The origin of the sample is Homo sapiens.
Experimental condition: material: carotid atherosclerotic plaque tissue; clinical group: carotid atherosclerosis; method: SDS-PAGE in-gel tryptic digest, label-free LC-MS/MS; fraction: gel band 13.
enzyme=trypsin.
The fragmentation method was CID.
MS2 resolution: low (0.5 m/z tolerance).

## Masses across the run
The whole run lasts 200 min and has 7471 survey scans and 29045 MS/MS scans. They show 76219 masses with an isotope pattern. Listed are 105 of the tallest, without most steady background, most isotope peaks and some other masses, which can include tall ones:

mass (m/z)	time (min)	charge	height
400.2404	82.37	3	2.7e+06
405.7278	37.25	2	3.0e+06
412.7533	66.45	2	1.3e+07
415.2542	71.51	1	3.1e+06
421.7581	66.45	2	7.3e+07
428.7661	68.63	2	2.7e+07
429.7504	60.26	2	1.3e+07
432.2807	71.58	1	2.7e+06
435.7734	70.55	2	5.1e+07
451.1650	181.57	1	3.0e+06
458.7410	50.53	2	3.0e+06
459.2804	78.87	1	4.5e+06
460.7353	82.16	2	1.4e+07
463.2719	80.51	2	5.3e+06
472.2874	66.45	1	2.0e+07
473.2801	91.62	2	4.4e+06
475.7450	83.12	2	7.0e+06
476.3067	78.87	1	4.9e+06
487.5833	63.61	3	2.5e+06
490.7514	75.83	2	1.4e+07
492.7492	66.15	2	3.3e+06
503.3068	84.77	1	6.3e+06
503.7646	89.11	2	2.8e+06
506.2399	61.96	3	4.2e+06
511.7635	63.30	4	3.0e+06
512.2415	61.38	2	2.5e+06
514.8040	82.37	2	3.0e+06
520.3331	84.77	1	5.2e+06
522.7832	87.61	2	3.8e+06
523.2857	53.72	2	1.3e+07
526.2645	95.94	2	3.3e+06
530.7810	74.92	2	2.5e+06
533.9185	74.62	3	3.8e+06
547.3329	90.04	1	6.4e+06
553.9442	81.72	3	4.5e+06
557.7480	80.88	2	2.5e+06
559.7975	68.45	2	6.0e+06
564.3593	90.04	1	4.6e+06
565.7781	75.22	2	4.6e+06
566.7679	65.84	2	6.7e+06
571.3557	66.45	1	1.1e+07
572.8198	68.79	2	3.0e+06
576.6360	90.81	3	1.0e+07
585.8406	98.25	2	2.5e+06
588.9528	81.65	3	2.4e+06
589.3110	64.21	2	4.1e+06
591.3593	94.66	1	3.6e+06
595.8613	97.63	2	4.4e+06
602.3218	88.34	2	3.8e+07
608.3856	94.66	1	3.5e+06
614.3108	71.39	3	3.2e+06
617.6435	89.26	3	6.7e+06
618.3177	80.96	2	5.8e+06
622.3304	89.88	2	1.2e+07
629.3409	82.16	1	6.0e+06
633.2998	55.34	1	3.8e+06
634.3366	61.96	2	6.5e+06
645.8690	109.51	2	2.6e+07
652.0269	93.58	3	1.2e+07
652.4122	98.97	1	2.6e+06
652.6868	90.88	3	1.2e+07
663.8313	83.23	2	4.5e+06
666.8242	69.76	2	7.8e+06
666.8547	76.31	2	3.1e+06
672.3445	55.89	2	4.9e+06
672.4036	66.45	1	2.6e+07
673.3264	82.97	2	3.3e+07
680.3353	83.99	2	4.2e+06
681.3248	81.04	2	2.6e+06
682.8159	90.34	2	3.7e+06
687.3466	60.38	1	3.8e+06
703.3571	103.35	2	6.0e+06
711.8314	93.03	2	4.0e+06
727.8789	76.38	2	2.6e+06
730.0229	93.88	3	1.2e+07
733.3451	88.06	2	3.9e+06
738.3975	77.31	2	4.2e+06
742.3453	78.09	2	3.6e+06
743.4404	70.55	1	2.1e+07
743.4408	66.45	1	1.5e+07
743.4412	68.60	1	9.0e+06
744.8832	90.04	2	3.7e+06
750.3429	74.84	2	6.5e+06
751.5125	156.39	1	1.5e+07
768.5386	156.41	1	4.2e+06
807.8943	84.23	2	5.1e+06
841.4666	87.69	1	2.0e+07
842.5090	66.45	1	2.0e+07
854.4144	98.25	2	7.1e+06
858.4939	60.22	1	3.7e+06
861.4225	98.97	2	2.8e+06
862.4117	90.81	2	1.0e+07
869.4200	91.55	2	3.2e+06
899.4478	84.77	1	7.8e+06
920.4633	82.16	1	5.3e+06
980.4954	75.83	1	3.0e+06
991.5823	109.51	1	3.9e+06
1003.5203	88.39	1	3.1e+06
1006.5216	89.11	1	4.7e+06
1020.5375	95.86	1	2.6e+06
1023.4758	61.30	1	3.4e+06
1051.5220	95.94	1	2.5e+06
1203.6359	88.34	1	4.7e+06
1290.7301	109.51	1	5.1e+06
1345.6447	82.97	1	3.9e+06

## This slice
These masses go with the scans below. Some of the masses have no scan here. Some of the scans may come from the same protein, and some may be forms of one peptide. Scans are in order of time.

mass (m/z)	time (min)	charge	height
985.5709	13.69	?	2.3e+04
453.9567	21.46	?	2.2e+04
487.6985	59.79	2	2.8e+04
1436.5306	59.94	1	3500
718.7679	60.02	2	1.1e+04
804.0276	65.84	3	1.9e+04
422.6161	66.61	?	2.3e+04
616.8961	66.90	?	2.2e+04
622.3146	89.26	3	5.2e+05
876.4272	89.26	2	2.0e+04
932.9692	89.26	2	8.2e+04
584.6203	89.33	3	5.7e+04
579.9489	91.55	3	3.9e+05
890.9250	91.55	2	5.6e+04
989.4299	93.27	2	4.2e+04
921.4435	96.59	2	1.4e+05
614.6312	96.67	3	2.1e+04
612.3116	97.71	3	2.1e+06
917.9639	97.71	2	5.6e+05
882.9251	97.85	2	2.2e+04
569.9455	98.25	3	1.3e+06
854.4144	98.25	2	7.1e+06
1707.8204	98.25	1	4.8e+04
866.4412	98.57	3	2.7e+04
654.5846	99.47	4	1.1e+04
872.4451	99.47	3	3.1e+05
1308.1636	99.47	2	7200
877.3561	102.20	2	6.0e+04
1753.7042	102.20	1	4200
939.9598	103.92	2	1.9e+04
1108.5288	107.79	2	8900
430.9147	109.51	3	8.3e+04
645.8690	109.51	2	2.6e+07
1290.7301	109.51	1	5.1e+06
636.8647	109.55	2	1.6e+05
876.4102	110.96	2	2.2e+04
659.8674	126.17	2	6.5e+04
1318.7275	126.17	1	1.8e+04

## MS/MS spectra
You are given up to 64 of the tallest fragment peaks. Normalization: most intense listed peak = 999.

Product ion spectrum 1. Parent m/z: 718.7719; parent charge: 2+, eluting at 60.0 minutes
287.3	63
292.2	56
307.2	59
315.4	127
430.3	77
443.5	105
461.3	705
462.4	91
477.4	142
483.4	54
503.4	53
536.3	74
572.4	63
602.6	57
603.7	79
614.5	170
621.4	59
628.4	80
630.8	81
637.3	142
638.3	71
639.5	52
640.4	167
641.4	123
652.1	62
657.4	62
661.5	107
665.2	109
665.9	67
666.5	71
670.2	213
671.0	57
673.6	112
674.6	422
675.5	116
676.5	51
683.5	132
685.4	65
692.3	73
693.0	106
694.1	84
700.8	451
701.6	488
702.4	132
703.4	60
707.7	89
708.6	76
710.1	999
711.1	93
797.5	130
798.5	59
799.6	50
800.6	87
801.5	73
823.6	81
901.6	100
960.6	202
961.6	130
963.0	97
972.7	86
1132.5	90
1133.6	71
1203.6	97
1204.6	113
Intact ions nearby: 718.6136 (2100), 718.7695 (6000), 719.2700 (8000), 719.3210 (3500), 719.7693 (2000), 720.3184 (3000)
Peptide call: YQEDTC(cam)YGDAGSA
How sure: 99%
Ions assigned: 477.4 = y6, 640.4 = y7, 800.6 = y8, 901.6 = y9, 292.2 = b2, 536.3 = b4, 637.3 = b5, 797.5 = b6, 960.6 = b7, 1132.5 = b9, 1203.6 = b10, 287.3 = y4-18, 710.1 = p-18(2+), 638.3 = b5 M+1, 798.5 = b6 M+1, 961.6 = b7 M+1, 1133.6 = b9 M+1

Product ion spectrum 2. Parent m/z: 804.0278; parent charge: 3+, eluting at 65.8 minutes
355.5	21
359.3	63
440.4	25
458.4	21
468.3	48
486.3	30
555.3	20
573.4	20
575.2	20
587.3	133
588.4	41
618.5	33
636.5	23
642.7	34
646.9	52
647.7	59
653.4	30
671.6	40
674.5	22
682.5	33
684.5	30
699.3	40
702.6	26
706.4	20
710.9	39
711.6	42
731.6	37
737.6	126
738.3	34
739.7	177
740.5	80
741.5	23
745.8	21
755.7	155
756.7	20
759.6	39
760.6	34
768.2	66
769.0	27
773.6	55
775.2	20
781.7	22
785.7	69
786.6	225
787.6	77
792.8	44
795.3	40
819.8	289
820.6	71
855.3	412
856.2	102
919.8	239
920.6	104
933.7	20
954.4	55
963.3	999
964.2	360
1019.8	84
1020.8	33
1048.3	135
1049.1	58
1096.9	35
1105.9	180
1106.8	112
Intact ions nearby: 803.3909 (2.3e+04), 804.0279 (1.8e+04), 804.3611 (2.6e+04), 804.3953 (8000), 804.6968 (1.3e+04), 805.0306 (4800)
Peptide call: SLDGLSEAC(cam)GGAGSSGSAESGAGGGRR
How sure: 99%
Ions assigned: 618.5 = y14(2+), 646.9 = y15(2+), 682.5 = y16(2+), 710.9 = y17(2+), 739.7 = y18(2+), 819.8 = y19(2+), 855.3 = y20(2+), 963.3 = y22(2+), 1019.8 = y23(2+), 1048.3 = y24(2+), 1105.9 = y25(2+), 737.6 = y25(3+), 486.3 = b5, 919.8 = y21(2+) or b21(2+)

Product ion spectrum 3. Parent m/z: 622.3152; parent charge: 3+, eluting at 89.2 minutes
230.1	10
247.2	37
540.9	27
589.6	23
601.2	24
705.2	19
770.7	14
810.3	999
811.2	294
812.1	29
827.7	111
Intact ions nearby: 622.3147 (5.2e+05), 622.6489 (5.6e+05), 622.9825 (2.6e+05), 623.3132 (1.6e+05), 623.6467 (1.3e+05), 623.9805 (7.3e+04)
Peptide call: not identified

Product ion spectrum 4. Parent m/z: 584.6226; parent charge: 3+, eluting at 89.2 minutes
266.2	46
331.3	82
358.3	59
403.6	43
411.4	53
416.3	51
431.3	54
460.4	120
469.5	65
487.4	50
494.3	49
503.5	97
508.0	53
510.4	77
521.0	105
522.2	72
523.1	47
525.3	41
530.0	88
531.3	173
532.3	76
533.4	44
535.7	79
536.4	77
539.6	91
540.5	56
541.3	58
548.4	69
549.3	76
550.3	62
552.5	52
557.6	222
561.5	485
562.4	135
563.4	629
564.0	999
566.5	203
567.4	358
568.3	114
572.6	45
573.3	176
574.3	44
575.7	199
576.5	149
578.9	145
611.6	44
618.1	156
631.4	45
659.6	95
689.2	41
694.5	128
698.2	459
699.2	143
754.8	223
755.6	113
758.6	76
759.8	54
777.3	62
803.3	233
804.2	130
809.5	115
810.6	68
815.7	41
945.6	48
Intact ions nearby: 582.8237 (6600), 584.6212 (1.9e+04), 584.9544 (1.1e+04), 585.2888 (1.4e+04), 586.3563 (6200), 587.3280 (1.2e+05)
Peptide call: M(ox)PIC(cam)LPSKDYAEVGR
How sure: 90%
Close rivals: MP(ox)IC(cam)LPSKDYAEVGR, 10%
Localization is not certain.
Ions assigned under the best match: 331.3 = y3, 460.4 = y4, 531.3 = y5, 694.5 = y6, 809.5 = y7, 469.5 = y8(2+), 561.5 = y10(2+), 618.1 = y11(2+), 698.2 = y12(2+), 754.8 = y13(2+), 803.3 = y14(2+), 358.3 = b3, 631.4 = b5, 815.7 = b7, 530.0 = b9(2+), 611.6 = b10(2+), 521.0 = b9-18(2+), 578.9 = p-18(3+), 532.3 = y5 M+1, 810.6 = y7 M+1

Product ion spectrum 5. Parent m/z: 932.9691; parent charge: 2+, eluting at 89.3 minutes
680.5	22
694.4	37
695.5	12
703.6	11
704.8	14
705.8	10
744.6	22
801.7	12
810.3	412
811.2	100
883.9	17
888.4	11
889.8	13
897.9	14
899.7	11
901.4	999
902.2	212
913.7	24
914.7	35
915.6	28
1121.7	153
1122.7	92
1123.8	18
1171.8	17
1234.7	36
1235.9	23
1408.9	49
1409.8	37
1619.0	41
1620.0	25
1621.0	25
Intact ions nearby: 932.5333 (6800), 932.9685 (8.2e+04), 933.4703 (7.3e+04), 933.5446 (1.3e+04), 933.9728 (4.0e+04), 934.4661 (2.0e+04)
Peptide call: VM(ox)PIC(pam)LPSKDYAEVGR
How sure: 40%
Close rivals: other, 60%
Ions assigned: 694.4 = y6, 1121.7 = y10, 1234.7 = y11, 1408.9 = y12, 1619.0 = y14, 810.3 = y14(2+), 744.6 = b6, 1171.8 = b10, 695.5 = y6 M+1, 1122.7 = y10 M+1, 1235.9 = y11 M+1, 1409.8 = y12 M+1, 1620.0 = y14 M+1

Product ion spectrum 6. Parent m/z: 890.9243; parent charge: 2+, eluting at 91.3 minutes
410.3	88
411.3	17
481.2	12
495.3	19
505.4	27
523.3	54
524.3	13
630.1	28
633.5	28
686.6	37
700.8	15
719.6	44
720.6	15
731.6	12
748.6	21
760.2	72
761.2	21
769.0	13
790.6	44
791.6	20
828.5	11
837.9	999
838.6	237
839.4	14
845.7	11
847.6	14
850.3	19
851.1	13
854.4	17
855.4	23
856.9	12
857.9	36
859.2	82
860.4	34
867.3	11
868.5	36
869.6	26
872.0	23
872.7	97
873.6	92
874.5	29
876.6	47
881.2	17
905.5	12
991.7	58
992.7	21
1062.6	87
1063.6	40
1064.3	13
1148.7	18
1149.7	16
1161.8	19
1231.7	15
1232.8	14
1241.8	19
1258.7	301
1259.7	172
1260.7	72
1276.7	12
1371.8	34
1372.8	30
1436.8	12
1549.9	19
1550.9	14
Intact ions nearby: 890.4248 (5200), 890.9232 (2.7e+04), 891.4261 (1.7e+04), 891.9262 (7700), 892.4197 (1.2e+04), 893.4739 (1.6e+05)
Peptide call: no peptide assigned

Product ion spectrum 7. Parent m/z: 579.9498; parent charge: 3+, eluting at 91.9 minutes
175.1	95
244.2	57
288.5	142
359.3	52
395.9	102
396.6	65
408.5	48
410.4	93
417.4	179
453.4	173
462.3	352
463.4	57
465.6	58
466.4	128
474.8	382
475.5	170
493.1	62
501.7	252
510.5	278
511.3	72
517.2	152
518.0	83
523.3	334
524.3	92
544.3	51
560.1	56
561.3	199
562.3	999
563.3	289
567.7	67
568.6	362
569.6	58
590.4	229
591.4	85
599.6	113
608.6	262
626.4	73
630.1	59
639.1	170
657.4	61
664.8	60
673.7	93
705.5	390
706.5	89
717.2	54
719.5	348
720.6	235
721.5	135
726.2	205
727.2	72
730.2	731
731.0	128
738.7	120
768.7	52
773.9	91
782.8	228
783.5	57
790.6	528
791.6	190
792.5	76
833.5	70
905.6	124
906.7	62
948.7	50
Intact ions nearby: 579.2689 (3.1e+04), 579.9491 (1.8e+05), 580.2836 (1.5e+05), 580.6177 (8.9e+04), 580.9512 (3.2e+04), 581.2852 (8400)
Peptide call: YVM(ox)LPVADQDQC(pam)IR
How sure: 75%
Close rivals: other, 25%
Ions assigned: 175.1 = y1, 288.5 = y2, 462.3 = y3, 590.4 = y4, 705.5 = y5, 833.5 = y6, 417.4 = y6(2+), 474.8 = y7(2+), 510.5 = y8(2+), 560.1 = y9(2+), 608.6 = y10(2+), 738.7 = y12(2+), 410.4 = b3, 523.3 = b4, 719.5 = b6, 790.6 = b7, 395.9 = b7(2+), 905.6 = b8, 453.4 = b8(2+), 639.1 = b11(2+), 726.2 = b12(2+), 782.8 = b13(2+), 630.1 = b11-18(2+), 463.4 = y3 M+1, 524.3 = b4 M+1, 591.4 = y4 M+1, 706.5 = y5 M+1, 791.6 = b7 M+1, 906.7 = b8 M+1

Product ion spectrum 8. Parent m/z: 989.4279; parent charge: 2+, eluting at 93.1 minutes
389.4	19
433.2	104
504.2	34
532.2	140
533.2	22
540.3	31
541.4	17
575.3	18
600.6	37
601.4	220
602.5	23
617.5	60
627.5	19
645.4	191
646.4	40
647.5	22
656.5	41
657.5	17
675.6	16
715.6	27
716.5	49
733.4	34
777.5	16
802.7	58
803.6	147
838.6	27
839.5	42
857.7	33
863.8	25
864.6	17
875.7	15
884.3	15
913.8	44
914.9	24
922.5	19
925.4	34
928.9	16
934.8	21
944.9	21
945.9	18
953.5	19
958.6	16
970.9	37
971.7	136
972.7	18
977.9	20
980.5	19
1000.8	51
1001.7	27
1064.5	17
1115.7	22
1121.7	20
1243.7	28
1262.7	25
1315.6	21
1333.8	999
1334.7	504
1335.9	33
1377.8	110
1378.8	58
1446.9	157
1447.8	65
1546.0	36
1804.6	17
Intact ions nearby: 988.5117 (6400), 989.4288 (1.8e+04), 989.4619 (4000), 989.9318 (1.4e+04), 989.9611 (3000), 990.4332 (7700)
Peptide call: C(cam)EE(me)VIPDEEFDPQNSR
How sure: 45%
Close rivals: C(cam)E(me)EVIPDEEFDPQNSR, 45%
Localization is not certain.
Ions assigned under the best match: 601.4 = y5, 716.5 = y6, 863.8 = y7, 1333.8 = y11, 1446.9 = y12, 1546.0 = y13, 433.2 = b3, 532.2 = b4, 645.4 = b5, 857.7 = b7, 1115.7 = b9, 1262.7 = b10, 1377.8 = b11, 1315.6 = y11-18, 627.5 = b5-18, 839.5 = b7-18, 617.5 = a5, 533.2 = b4 M+1, 602.5 = y5 M+1, 646.4 = b5 M+1, 1334.7 = y11 M+1, 1378.8 = b11 M+1, 1447.8 = y12 M+1

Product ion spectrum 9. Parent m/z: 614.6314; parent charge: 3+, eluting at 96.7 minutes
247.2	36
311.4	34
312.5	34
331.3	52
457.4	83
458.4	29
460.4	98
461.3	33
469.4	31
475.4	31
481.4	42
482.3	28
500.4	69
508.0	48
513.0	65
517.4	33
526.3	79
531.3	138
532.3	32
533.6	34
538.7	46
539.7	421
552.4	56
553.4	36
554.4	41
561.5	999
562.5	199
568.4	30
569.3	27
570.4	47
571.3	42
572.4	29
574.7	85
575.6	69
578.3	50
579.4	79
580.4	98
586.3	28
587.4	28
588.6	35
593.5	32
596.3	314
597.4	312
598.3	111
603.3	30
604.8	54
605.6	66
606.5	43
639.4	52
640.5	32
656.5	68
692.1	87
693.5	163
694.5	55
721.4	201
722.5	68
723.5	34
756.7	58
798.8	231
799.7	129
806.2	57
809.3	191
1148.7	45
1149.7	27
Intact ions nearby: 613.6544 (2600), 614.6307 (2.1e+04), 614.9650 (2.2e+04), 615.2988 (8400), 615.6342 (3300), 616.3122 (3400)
Relative to scan 4, the neutral mass is about 90.03 Da heavier. Shared peaks include scan 4's y3, y4, y5, y8(2+) and y10(2+). Shifted by that mass, divided by the ion's charge: that scan's b5 to 721.4 (b6 here), b9(2+) to 574.7 (b10(2+) here), b10(2+) to 656.5 (b11(2+) here).
Peptide call: VM(ox)PIC(triox)LPSKDYAEVGR
How sure: 85%
Close rivals: other, 15%
Ions assigned: 331.3 = y3, 460.4 = y4, 531.3 = y5, 469.4 = y8(2+), 513.0 = y9(2+), 561.5 = y10(2+), 693.5 = y12(2+), 798.8 = y14(2+), 247.2 = b2, 457.4 = b4, 721.4 = b6, 517.4 = b9(2+), 1148.7 = b10, 574.7 = b10(2+), 656.5 = b11(2+), 692.1 = b12(2+), 580.4 = a5, 458.4 = b4 M+1, 461.3 = y4 M+1, 532.3 = y5 M+1, 722.5 = b6 M+1, 1149.7 = b10 M+1

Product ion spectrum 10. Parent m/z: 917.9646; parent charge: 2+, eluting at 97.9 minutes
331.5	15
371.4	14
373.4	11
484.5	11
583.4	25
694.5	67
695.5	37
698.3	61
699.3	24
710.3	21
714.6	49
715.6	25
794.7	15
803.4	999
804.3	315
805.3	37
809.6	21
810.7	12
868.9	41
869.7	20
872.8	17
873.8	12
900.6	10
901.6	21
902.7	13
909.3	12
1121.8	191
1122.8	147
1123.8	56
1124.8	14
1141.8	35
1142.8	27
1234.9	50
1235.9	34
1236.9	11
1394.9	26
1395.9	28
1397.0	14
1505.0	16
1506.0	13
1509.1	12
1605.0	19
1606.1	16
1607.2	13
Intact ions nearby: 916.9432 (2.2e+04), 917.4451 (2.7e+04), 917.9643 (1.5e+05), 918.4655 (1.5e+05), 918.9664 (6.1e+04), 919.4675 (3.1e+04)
Compared with scan 9, the neutral mass is about 6.96 Da lighter. Recurring here: scan 9's y3. Moved by the same mass: scan 9's b6 to 714.6, b10 to 1141.8.
Peptide call: VMPIC(cam)LPSKDYAEVGR
How sure: 99%
Ions assigned: 331.5 = y3, 694.5 = y6, 809.6 = y7, 1121.8 = y10, 1234.9 = y11, 1394.9 = y12, 698.3 = y12(2+), 868.9 = y15(2+), 714.6 = b6, 1141.8 = b10, 1505.0 = b13, 583.4 = b5-18, 695.5 = y6 M+1, 715.6 = b6 M+1, 810.7 = y7 M+1, 1122.8 = y10 M+1, 1142.8 = b10 M+1, 1235.9 = y11 M+1, 1395.9 = y12 M+1, 1506.0 = b13 M+1

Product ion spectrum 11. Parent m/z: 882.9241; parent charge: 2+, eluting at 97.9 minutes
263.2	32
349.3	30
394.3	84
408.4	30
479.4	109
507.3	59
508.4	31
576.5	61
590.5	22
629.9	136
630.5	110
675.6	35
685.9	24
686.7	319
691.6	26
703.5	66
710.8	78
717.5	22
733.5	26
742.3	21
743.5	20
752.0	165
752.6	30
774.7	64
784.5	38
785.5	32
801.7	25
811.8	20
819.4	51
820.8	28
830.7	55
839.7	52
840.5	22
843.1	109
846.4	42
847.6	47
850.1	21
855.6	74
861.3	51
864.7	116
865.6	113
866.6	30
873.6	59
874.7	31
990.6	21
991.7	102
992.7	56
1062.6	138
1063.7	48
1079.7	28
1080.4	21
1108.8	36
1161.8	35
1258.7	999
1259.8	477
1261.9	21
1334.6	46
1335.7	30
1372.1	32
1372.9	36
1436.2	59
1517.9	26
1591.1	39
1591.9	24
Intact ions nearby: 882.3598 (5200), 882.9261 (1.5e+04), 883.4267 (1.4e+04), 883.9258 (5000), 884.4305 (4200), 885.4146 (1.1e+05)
Peptide call: YVMLPVAD(cam)QDQC(cam)IR
How sure: 90%
Ions assigned: 691.6 = y5, 819.4 = y6, 991.7 = y7, 1062.6 = y8, 1258.7 = y10, 629.9 = y10(2+), 686.7 = y11(2+), 752.0 = y12(2+), 263.2 = b2, 394.3 = b3, 507.3 = b4, 703.5 = b6, 774.7 = b7, 479.4 = a4, 675.6 = a6, 992.7 = y7 M+1, 1063.7 = y8 M+1, 1259.8 = y10 M+1

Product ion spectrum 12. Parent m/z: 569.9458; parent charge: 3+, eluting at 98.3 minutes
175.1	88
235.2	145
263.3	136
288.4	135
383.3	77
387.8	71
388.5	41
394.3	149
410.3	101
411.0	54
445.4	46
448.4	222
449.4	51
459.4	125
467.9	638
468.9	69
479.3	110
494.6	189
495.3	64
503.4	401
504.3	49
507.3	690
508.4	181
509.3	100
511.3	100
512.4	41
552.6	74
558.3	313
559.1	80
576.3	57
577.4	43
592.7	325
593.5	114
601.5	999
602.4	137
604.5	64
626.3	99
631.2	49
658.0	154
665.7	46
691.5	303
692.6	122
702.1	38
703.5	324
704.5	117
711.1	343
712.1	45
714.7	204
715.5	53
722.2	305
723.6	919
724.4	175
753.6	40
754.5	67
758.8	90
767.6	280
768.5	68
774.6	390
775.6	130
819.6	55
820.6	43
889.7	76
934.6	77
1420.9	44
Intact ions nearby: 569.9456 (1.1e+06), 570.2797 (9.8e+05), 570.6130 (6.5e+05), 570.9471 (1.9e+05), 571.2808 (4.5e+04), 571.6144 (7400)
Relative to scan 11, this peptide measures about 57.02 Da lighter. Shared peaks include scan 11's b2, b3, b4, b6, b7, y5 and y6. Moved by the same mass, divided by the ion's charge: scan 11's y7 to 934.6, y10(2+) to 601.5, y11(2+) to 658.0, y12(2+) to 723.6.
Peptide call: YVMLPVADQDQC(cam)IR
How sure: 99%
Ions assigned: 175.1 = y1, 288.4 = y2, 448.4 = y3, 576.3 = y4, 691.5 = y5, 819.6 = y6, 410.3 = y6(2+), 934.6 = y7, 467.9 = y7(2+), 503.4 = y8(2+), 601.5 = y10(2+), 658.0 = y11(2+), 723.6 = y12(2+), 263.3 = b2, 394.3 = b3, 507.3 = b4, 604.5 = b5, 703.5 = b6, 774.6 = b7, 387.8 = b7(2+), 889.7 = b8, 445.4 = b8(2+), 631.2 = b11(2+), 1420.9 = b12, 711.1 = b12(2+), 767.6 = b13(2+), 494.6 = y8-18(2+), 714.7 = y12-18(2+), 702.1 = b12-18(2+), 235.2 = a2, 479.3 = a4, 449.4 = y3 M+1, 508.4 = b4 M+1, 692.6 = y5 M+1, 704.5 = b6 M+1, 775.6 = b7 M+1

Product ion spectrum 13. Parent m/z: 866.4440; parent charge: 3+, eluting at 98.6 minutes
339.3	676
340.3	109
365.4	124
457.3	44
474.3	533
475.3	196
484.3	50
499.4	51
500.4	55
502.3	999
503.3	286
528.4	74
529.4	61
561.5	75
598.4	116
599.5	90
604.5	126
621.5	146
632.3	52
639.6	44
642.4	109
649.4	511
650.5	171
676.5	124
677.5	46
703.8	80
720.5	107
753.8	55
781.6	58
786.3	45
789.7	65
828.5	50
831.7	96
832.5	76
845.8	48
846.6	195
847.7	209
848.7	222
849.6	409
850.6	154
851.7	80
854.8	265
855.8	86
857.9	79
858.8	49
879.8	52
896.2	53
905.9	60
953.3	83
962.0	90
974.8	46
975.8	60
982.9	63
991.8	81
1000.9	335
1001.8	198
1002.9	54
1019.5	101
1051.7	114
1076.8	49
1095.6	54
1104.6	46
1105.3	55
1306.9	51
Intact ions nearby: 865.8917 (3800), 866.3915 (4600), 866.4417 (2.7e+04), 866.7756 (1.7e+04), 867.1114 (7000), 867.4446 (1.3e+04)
Peptide call: VDKGVVPLAGTDGETTT(-h2o)QGLDGLSER
How sure: 10%
Close rivals: VDKGVVPLAGT(-h2o)DGETTTQGLDGLSER, 10%; VDKGVVPLAGTDGETT(-h2o)TQGLDGLSER, 5%; other, 75%
Localization is not certain.
Ions assigned under the best match: 561.5 = y5, 676.5 = y6, 846.6 = y8, 831.7 = y16(2+), 1000.9 = y20(2+), 499.4 = b5, 598.4 = b6, 879.8 = b9, 720.5 = b15(2+), 962.0 = b20(2+), 1019.5 = b21(2+), 828.5 = y8-18, 991.8 = y20-18(2+)

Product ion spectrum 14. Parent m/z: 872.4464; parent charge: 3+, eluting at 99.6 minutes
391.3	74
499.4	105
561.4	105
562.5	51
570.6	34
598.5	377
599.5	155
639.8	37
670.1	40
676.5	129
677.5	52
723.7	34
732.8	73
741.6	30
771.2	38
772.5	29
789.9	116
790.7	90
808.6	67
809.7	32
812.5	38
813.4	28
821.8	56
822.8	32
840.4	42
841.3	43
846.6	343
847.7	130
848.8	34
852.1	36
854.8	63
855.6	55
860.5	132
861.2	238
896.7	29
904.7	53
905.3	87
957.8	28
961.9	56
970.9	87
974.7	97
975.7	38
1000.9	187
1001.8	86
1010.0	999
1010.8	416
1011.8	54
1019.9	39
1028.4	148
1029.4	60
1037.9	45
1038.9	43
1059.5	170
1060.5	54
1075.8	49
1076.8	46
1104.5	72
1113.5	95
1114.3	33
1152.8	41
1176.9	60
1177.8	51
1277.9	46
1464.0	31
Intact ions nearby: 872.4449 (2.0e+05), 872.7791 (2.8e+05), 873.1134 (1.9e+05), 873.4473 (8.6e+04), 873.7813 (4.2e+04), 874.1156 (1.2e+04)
Peptide call: VDKGVVPLAGTDGETTTQGLDGLSER
How sure: 99%
Ions assigned: 391.3 = y3, 561.4 = y5, 676.5 = y6, 846.6 = y8, 974.7 = y9, 1075.8 = y10, 789.9 = y15(2+), 840.4 = y16(2+), 904.7 = y18(2+), 1010.0 = y20(2+), 1059.5 = y21(2+), 499.4 = b5, 598.5 = b6, 808.6 = b8, 1152.8 = b12, 670.1 = b14(2+), 771.2 = b16(2+), 821.8 = b17(2+), 970.9 = b20(2+), 1028.4 = b21(2+), 1113.5 = b23(2+), 772.5 = y7-17, 905.3 = b19-18(2+), 562.5 = y5 M+1, 599.5 = b6 M+1, 809.7 = b8 M+1, 847.7 = y8 M+1, 975.7 = y9 M+1

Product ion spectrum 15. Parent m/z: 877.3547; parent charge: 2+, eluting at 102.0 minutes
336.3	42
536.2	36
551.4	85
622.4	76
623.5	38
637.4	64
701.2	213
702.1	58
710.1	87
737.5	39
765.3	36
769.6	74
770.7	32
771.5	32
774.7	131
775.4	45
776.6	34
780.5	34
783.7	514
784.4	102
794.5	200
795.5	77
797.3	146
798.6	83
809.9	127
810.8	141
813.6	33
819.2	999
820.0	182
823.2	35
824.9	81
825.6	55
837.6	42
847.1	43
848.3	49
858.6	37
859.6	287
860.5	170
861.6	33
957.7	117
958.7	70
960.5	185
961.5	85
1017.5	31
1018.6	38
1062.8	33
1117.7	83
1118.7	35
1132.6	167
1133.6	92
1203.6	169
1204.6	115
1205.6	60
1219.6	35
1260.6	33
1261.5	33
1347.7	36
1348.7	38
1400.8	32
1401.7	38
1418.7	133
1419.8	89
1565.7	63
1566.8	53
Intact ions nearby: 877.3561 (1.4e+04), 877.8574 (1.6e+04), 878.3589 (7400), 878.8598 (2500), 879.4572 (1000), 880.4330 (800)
Against scan 1, this peptide measures about 317.17 Da heavier. Shared peaks include scan 1's b5, b6, b7, b9 and b10. Shifted by that mass: that scan's y6 to 794.5 (y9 here), y7 to 957.7 (y10 here), y8 to 1117.7 (y11 here).
Peptide call: YQEDTC(cam)YGDAGSAFAV
How sure: 99%
Ions assigned: 336.3 = y3, 551.4 = y6, 622.4 = y7, 737.5 = y8, 794.5 = y9, 957.7 = y10, 1117.7 = y11, 637.4 = b5, 797.3 = b6, 960.5 = b7, 1017.5 = b8, 1132.6 = b9, 1203.6 = b10, 1260.6 = b11, 1347.7 = b12, 1418.7 = b13, 1565.7 = b14, 780.5 = b6-17, 1401.7 = b13-17, 769.6 = a6, 623.5 = y7 M+1, 795.5 = y9 M+1, 958.7 = y10 M+1, 961.5 = b7 M+1, 1118.7 = y11 M+1, 1133.6 = b9 M+1, 1204.6 = b10 M+1, 1261.5 = b11 M+1, 1348.7 = b12 M+1, 1419.8 = b13 M+1, 1566.8 = b14 M+1

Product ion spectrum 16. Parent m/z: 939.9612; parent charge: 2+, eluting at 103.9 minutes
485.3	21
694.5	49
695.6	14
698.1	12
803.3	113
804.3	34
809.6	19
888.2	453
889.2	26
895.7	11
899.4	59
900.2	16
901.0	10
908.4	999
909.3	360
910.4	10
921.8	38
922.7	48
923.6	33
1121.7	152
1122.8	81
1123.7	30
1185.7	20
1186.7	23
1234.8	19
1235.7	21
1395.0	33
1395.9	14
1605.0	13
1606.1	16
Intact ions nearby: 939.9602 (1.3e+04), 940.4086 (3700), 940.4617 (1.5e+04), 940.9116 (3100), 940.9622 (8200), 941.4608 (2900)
Peptide call: (fo)-VM(ox)PIC(cam)LPSKDYAEVGR
How sure: 40%
Close rivals: other, 60%
Ions assigned: 694.5 = y6, 809.6 = y7, 1121.7 = y10, 1234.8 = y11, 1395.0 = y12, 803.3 = y14(2+), 485.3 = b4, 1185.7 = b10, 695.6 = y6 M+1, 1122.8 = y10 M+1, 1395.9 = y12 M+1

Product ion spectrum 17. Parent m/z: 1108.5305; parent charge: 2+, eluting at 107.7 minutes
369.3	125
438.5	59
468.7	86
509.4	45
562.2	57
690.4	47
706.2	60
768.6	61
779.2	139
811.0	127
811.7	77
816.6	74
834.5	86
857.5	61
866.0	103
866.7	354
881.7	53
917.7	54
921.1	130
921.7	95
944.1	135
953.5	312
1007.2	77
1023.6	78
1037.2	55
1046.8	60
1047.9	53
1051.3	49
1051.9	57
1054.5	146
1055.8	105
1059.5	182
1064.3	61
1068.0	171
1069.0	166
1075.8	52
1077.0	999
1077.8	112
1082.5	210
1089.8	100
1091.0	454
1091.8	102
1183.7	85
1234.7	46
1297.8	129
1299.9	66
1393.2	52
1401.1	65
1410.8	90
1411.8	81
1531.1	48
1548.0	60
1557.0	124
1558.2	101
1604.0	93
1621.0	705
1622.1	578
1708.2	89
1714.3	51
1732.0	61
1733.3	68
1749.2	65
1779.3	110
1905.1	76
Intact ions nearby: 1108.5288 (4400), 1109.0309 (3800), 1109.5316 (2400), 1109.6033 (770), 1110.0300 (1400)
Peptide call: (fo)-SPVGVQPILNEHTFC(cam)AGM(ox)SK
How sure: 80%
Close rivals: S(fo)PVGVQPILNEHTFC(cam)AGM(ox)SK, 10%
Localization is not certain.
Ions assigned under the best match: 438.5 = y4, 509.4 = y5, 816.6 = y7, 917.7 = y8, 1054.5 = y9, 1183.7 = y10, 1297.8 = y11, 1410.8 = y12, 706.2 = y12(2+), 1621.0 = y14, 811.0 = y14(2+), 1749.2 = y15, 1905.1 = y17, 953.5 = y17(2+), 1051.3 = y19(2+), 369.3 = b4, 468.7 = b5, 1299.9 = b12, 1401.1 = b13, 1548.0 = b14, 1708.2 = b15, 1779.3 = b16, 1604.0 = y14-17, 1732.0 = y15-17, 1531.1 = b14-17, 1411.8 = y12 M+1, 1622.1 = y14 M+1

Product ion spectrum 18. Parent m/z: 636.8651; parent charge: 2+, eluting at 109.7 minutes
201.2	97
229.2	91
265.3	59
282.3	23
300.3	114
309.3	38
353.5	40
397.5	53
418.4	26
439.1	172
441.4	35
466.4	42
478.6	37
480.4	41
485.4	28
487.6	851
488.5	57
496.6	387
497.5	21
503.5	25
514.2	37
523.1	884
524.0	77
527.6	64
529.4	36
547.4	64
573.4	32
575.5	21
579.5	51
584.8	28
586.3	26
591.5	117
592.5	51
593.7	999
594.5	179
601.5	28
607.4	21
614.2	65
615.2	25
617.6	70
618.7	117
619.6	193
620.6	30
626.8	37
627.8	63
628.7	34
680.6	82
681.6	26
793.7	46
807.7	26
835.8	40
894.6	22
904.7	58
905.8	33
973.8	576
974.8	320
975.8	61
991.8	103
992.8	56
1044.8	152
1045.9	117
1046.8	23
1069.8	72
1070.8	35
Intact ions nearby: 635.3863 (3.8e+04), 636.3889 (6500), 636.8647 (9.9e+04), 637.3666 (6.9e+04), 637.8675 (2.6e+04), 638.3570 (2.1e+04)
Peptide call: none found

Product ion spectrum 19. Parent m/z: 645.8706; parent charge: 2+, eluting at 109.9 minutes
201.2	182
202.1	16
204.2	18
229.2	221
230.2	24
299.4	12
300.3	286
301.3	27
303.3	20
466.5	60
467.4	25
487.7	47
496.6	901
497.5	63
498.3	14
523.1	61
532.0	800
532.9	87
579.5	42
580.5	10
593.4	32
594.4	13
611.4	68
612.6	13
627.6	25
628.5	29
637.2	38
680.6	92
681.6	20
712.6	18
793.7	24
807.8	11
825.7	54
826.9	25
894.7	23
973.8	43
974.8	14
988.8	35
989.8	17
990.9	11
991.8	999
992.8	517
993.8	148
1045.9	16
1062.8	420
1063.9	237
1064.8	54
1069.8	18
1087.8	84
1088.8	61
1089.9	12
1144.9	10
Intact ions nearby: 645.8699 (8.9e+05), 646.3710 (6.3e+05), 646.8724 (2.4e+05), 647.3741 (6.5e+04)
Peptide call: DIAPTLTLYVGK
How sure: 99%
Ions assigned: 466.5 = y4, 579.5 = y5, 680.6 = y6, 793.7 = y7, 894.7 = y8, 991.8 = y9, 496.6 = y9(2+), 1062.8 = y10, 532.0 = y10(2+), 229.2 = b2, 300.3 = b3, 611.4 = b6, 712.6 = b7, 825.7 = b8, 988.8 = b9, 1087.8 = b10, 973.8 = y9-18, 523.1 = y10-18(2+), 593.4 = b6-18, 201.2 = a2, 637.2 = p-18(2+), 467.4 = y4 M+1, 580.5 = y5 M+1, 594.4 = b6-18 M+1, 612.6 = b6 M+1, 681.6 = y6 M+1, 826.9 = b8 M+1, 989.8 = b9 M+1, 992.8 = y9 M+1, 1063.9 = y10 M+1, 1088.8 = b10 M+1

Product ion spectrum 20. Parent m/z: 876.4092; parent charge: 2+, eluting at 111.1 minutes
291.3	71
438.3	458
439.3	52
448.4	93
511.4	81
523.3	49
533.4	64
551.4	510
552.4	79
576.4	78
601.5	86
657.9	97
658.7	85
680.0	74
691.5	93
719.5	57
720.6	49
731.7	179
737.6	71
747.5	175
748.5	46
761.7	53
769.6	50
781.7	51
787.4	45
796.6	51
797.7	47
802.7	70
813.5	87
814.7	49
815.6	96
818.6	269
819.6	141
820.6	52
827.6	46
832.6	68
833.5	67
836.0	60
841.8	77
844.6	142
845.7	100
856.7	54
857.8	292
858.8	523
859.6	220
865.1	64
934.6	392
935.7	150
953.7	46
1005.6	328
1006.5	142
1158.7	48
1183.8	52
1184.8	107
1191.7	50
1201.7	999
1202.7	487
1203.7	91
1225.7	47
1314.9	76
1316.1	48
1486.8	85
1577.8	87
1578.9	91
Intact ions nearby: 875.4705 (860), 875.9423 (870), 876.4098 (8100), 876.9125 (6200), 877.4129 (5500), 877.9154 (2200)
Compared with scan 12, the neutral mass is about 43.99 Da heavier. Recurring here: scan 12's y3, y4, y5, y7, y10(2+) and y11(2+). Moved by the same mass: scan 12's b3 to 438.3, b4 to 551.4, b6 to 747.5, b7 to 818.6.
Peptide call: (fo)-YVM(ox)LPVADQDQC(cam)IR
How sure: 90%
Ions assigned: 448.4 = y3, 576.4 = y4, 691.5 = y5, 934.6 = y7, 1005.6 = y8, 1201.7 = y10, 601.5 = y10(2+), 1314.9 = y11, 657.9 = y11(2+), 731.7 = y12(2+), 291.3 = b2, 438.3 = b3, 551.4 = b4, 747.5 = b6, 818.6 = b7, 1577.8 = b13, 1183.8 = y10-18, 533.4 = b4-18, 1158.7 = b10-18, 523.3 = a4, 719.5 = a6, 439.3 = b3 M+1, 552.4 = b4 M+1, 748.5 = b6 M+1, 935.7 = y7 M+1, 1006.5 = y8 M+1, 1202.7 = y10 M+1, 1316.1 = y11 M+1, 1578.9 = b13 M+1

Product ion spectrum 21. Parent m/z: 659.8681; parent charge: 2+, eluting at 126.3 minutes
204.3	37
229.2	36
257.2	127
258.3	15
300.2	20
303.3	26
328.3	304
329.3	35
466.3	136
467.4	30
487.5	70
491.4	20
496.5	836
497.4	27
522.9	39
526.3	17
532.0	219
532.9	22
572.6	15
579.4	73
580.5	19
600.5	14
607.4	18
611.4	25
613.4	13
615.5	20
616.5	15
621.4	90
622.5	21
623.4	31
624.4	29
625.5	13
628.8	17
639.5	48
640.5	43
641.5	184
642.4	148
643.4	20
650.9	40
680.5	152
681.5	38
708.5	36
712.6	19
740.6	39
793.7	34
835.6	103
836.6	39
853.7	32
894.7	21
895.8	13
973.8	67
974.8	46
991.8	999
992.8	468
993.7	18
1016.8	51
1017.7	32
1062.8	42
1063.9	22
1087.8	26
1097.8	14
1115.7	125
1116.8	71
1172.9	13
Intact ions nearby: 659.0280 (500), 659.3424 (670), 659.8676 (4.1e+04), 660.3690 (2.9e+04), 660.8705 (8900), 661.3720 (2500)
Compared with scan 19, this peptide measures about 28.00 Da heavier. Recurring here: that scan's y5, y6, y7, y8, y9, y9(2+), y10 and y10(2+). Moved by the same mass: that scan's b2 to 257.2, b3 to 328.3, b6 to 639.5, b7 to 740.6, b8 to 853.7.
Peptide call: (fo)-DIAPTLTLYVGK
How sure: 85%
Close rivals: other, 15%
Ions assigned: 204.3 = y2, 303.3 = y3, 466.3 = y4, 579.4 = y5, 680.5 = y6, 793.7 = y7, 894.7 = y8, 991.8 = y9, 496.5 = y9(2+), 1062.8 = y10, 532.0 = y10(2+), 257.2 = b2, 328.3 = b3, 526.3 = b5, 639.5 = b6, 740.6 = b7, 853.7 = b8, 1016.8 = b9, 1115.7 = b10, 973.8 = y9-18, 621.4 = b6-18, 835.6 = b8-18, 1087.8 = a10, 467.4 = y4 M+1, 580.5 = y5 M+1, 681.5 = y6 M+1, 895.8 = y8 M+1, 992.8 = y9 M+1, 1017.7 = b9 M+1, 1063.9 = y10 M+1, 1116.8 = b10 M+1

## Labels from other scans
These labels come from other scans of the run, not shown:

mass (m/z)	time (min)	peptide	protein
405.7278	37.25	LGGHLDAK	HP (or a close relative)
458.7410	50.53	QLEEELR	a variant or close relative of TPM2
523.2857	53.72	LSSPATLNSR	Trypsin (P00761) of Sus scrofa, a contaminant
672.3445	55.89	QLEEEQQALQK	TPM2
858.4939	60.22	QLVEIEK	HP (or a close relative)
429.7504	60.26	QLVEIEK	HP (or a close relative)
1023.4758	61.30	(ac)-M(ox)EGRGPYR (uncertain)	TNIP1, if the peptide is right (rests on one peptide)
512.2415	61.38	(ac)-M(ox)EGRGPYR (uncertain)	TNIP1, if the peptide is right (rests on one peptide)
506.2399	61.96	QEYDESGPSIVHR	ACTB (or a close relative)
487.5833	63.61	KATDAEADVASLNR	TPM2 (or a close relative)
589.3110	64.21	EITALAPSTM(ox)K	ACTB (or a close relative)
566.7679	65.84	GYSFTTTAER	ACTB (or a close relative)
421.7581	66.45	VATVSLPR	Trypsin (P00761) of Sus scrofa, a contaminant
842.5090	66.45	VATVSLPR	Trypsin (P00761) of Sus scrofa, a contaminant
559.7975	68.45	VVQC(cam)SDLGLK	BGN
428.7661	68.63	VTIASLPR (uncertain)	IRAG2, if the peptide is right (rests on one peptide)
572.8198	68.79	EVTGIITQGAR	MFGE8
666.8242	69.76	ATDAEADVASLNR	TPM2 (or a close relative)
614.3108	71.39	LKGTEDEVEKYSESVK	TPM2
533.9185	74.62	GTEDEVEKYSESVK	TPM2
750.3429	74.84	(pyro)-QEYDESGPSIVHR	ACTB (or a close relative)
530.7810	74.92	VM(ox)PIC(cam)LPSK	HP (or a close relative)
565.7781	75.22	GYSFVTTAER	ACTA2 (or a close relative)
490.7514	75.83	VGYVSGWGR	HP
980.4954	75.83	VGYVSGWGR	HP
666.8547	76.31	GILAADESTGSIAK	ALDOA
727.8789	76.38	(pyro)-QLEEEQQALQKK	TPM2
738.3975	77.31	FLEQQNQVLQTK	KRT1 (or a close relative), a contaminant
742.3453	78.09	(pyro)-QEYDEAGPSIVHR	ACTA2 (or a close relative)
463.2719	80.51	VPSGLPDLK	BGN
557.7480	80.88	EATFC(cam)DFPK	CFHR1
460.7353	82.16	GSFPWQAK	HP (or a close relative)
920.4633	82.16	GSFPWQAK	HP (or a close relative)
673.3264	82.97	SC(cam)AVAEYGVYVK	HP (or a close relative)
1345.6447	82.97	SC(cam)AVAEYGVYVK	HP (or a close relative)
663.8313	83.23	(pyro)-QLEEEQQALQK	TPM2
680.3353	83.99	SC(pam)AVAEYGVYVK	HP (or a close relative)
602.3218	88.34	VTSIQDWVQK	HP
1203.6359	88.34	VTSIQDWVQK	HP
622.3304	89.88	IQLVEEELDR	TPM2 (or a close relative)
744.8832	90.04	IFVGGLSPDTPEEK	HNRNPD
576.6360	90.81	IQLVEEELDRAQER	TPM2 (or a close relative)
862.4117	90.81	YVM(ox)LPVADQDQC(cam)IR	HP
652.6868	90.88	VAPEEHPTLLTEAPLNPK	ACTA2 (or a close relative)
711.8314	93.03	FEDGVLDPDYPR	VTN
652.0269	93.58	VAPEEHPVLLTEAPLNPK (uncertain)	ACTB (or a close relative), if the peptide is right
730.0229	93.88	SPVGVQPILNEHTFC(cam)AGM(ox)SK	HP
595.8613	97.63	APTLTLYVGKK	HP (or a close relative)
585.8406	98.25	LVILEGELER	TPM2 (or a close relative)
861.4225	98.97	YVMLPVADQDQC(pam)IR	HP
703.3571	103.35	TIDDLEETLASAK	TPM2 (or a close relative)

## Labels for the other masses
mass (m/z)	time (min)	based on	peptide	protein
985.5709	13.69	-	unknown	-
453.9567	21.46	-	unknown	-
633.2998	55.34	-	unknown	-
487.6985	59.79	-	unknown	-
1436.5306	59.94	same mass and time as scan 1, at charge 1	YQEDTC(cam)YGDAGSA	HP (or a close relative)
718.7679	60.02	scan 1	YQEDTC(cam)YGDAGSA	HP (or a close relative)
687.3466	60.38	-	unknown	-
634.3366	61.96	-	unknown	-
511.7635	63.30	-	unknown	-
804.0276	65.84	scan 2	SLDGLSEAC(cam)GGAGSSGSAESGAGGGRR	BORCS6
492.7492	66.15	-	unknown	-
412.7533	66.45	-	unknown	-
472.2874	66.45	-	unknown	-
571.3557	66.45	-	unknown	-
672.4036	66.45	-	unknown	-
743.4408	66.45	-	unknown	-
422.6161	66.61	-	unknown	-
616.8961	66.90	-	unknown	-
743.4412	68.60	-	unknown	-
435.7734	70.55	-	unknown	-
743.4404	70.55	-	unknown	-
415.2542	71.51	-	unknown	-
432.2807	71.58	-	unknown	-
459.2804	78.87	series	likely an ethoxylated polymer, in a series with steps of C2H4O	-
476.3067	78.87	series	likely an ethoxylated polymer, in a series with steps of C2H4O	-
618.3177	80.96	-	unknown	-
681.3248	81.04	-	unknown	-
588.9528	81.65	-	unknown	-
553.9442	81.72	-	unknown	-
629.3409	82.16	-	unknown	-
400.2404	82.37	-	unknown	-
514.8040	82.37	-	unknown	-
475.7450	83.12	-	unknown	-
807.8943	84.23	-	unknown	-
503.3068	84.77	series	likely an ethoxylated polymer, in a series with steps of C2H4O	-
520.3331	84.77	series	likely an ethoxylated polymer, in a series with steps of C2H4O	-
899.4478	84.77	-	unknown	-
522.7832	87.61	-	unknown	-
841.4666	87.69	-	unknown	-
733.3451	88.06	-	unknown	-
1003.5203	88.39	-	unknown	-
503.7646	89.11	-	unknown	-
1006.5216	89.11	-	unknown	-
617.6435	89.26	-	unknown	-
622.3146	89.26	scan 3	unknown	-
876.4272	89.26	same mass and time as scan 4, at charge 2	M(ox)PIC(cam)LPSKDYAEVGR (site uncertain)	HP
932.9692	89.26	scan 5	VM(ox)PIC(pam)LPSKDYAEVGR (only a guess)	HP, if the peptide is right
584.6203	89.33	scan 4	M(ox)PIC(cam)LPSKDYAEVGR (site uncertain)	HP
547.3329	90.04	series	likely an ethoxylated polymer, in a series with steps of C2H4O	-
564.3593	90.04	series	likely an ethoxylated polymer, in a series with steps of C2H4O	-
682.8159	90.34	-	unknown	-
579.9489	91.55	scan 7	YVM(ox)LPVADQDQC(pam)IR (uncertain)	HP, if the peptide is right
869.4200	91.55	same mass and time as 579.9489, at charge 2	YVM(ox)LPVADQDQC(pam)IR (uncertain)	HP, if the peptide is right
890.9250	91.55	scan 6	unknown	-
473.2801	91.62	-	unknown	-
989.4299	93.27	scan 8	C(cam)EE(me)VIPDEEFDPQNSR (site uncertain)	LTBP2
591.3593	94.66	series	likely an ethoxylated polymer, in a series with steps of C2H4O	-
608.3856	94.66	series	likely an ethoxylated polymer, in a series with steps of C2H4O	-
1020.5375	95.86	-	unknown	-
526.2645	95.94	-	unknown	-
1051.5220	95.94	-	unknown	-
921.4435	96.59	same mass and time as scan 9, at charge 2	VM(ox)PIC(triox)LPSKDYAEVGR	HP
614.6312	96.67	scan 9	VM(ox)PIC(triox)LPSKDYAEVGR	HP
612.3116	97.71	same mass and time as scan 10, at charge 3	VMPIC(cam)LPSKDYAEVGR	HP
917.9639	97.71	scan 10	VMPIC(cam)LPSKDYAEVGR	HP
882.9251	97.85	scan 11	YVMLPVAD(cam)QDQC(cam)IR	HP
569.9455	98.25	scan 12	YVMLPVADQDQC(cam)IR	HP
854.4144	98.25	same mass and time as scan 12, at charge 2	YVMLPVADQDQC(cam)IR	HP
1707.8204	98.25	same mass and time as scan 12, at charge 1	YVMLPVADQDQC(cam)IR	HP
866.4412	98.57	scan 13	VDKGVVPLAGTDGETTT(-h2o)QGLDGLSER (only a guess)	ALDOC, if the peptide is right
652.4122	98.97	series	likely an ethoxylated polymer, in a series with steps of C2H4O	-
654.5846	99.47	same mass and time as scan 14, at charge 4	VDKGVVPLAGTDGETTTQGLDGLSER	ALDOC
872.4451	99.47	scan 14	VDKGVVPLAGTDGETTTQGLDGLSER	ALDOC
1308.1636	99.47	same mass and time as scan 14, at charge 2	VDKGVVPLAGTDGETTTQGLDGLSER	ALDOC
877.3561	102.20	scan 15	YQEDTC(cam)YGDAGSAFAV	HP (or a close relative)
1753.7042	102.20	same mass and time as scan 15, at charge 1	YQEDTC(cam)YGDAGSAFAV	HP (or a close relative)
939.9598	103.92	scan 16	(fo)-VM(ox)PIC(cam)LPSKDYAEVGR (only a guess)	HP, if the peptide is right
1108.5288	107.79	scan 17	(fo)-SPVGVQPILNEHTFC(cam)AGM(ox)SK (site uncertain)	HP
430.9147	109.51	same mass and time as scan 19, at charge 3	DIAPTLTLYVGK	HP (or a close relative)
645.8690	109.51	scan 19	DIAPTLTLYVGK	HP (or a close relative)
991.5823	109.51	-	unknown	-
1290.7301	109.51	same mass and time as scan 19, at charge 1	DIAPTLTLYVGK	HP (or a close relative)
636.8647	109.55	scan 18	unknown	-
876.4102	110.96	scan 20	(fo)-YVM(ox)LPVADQDQC(cam)IR	HP
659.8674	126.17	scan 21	(fo)-DIAPTLTLYVGK	HP (or a close relative)
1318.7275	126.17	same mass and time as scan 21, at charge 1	(fo)-DIAPTLTLYVGK	HP (or a close relative)
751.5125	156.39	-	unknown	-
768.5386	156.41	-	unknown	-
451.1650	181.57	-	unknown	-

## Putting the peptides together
- Scans 1, 4, 9, 10, 11, 12, 15, 17, 19, 20 and 21: 7 peptides of Haptoglobin (HP, P00738). These scans cover residues 216-227, 262-277, 298-311 and 326-361 of its 406 residues. 3 of the peptides could also come from a close relative. Scans 5, 7 and 16 may belong here too.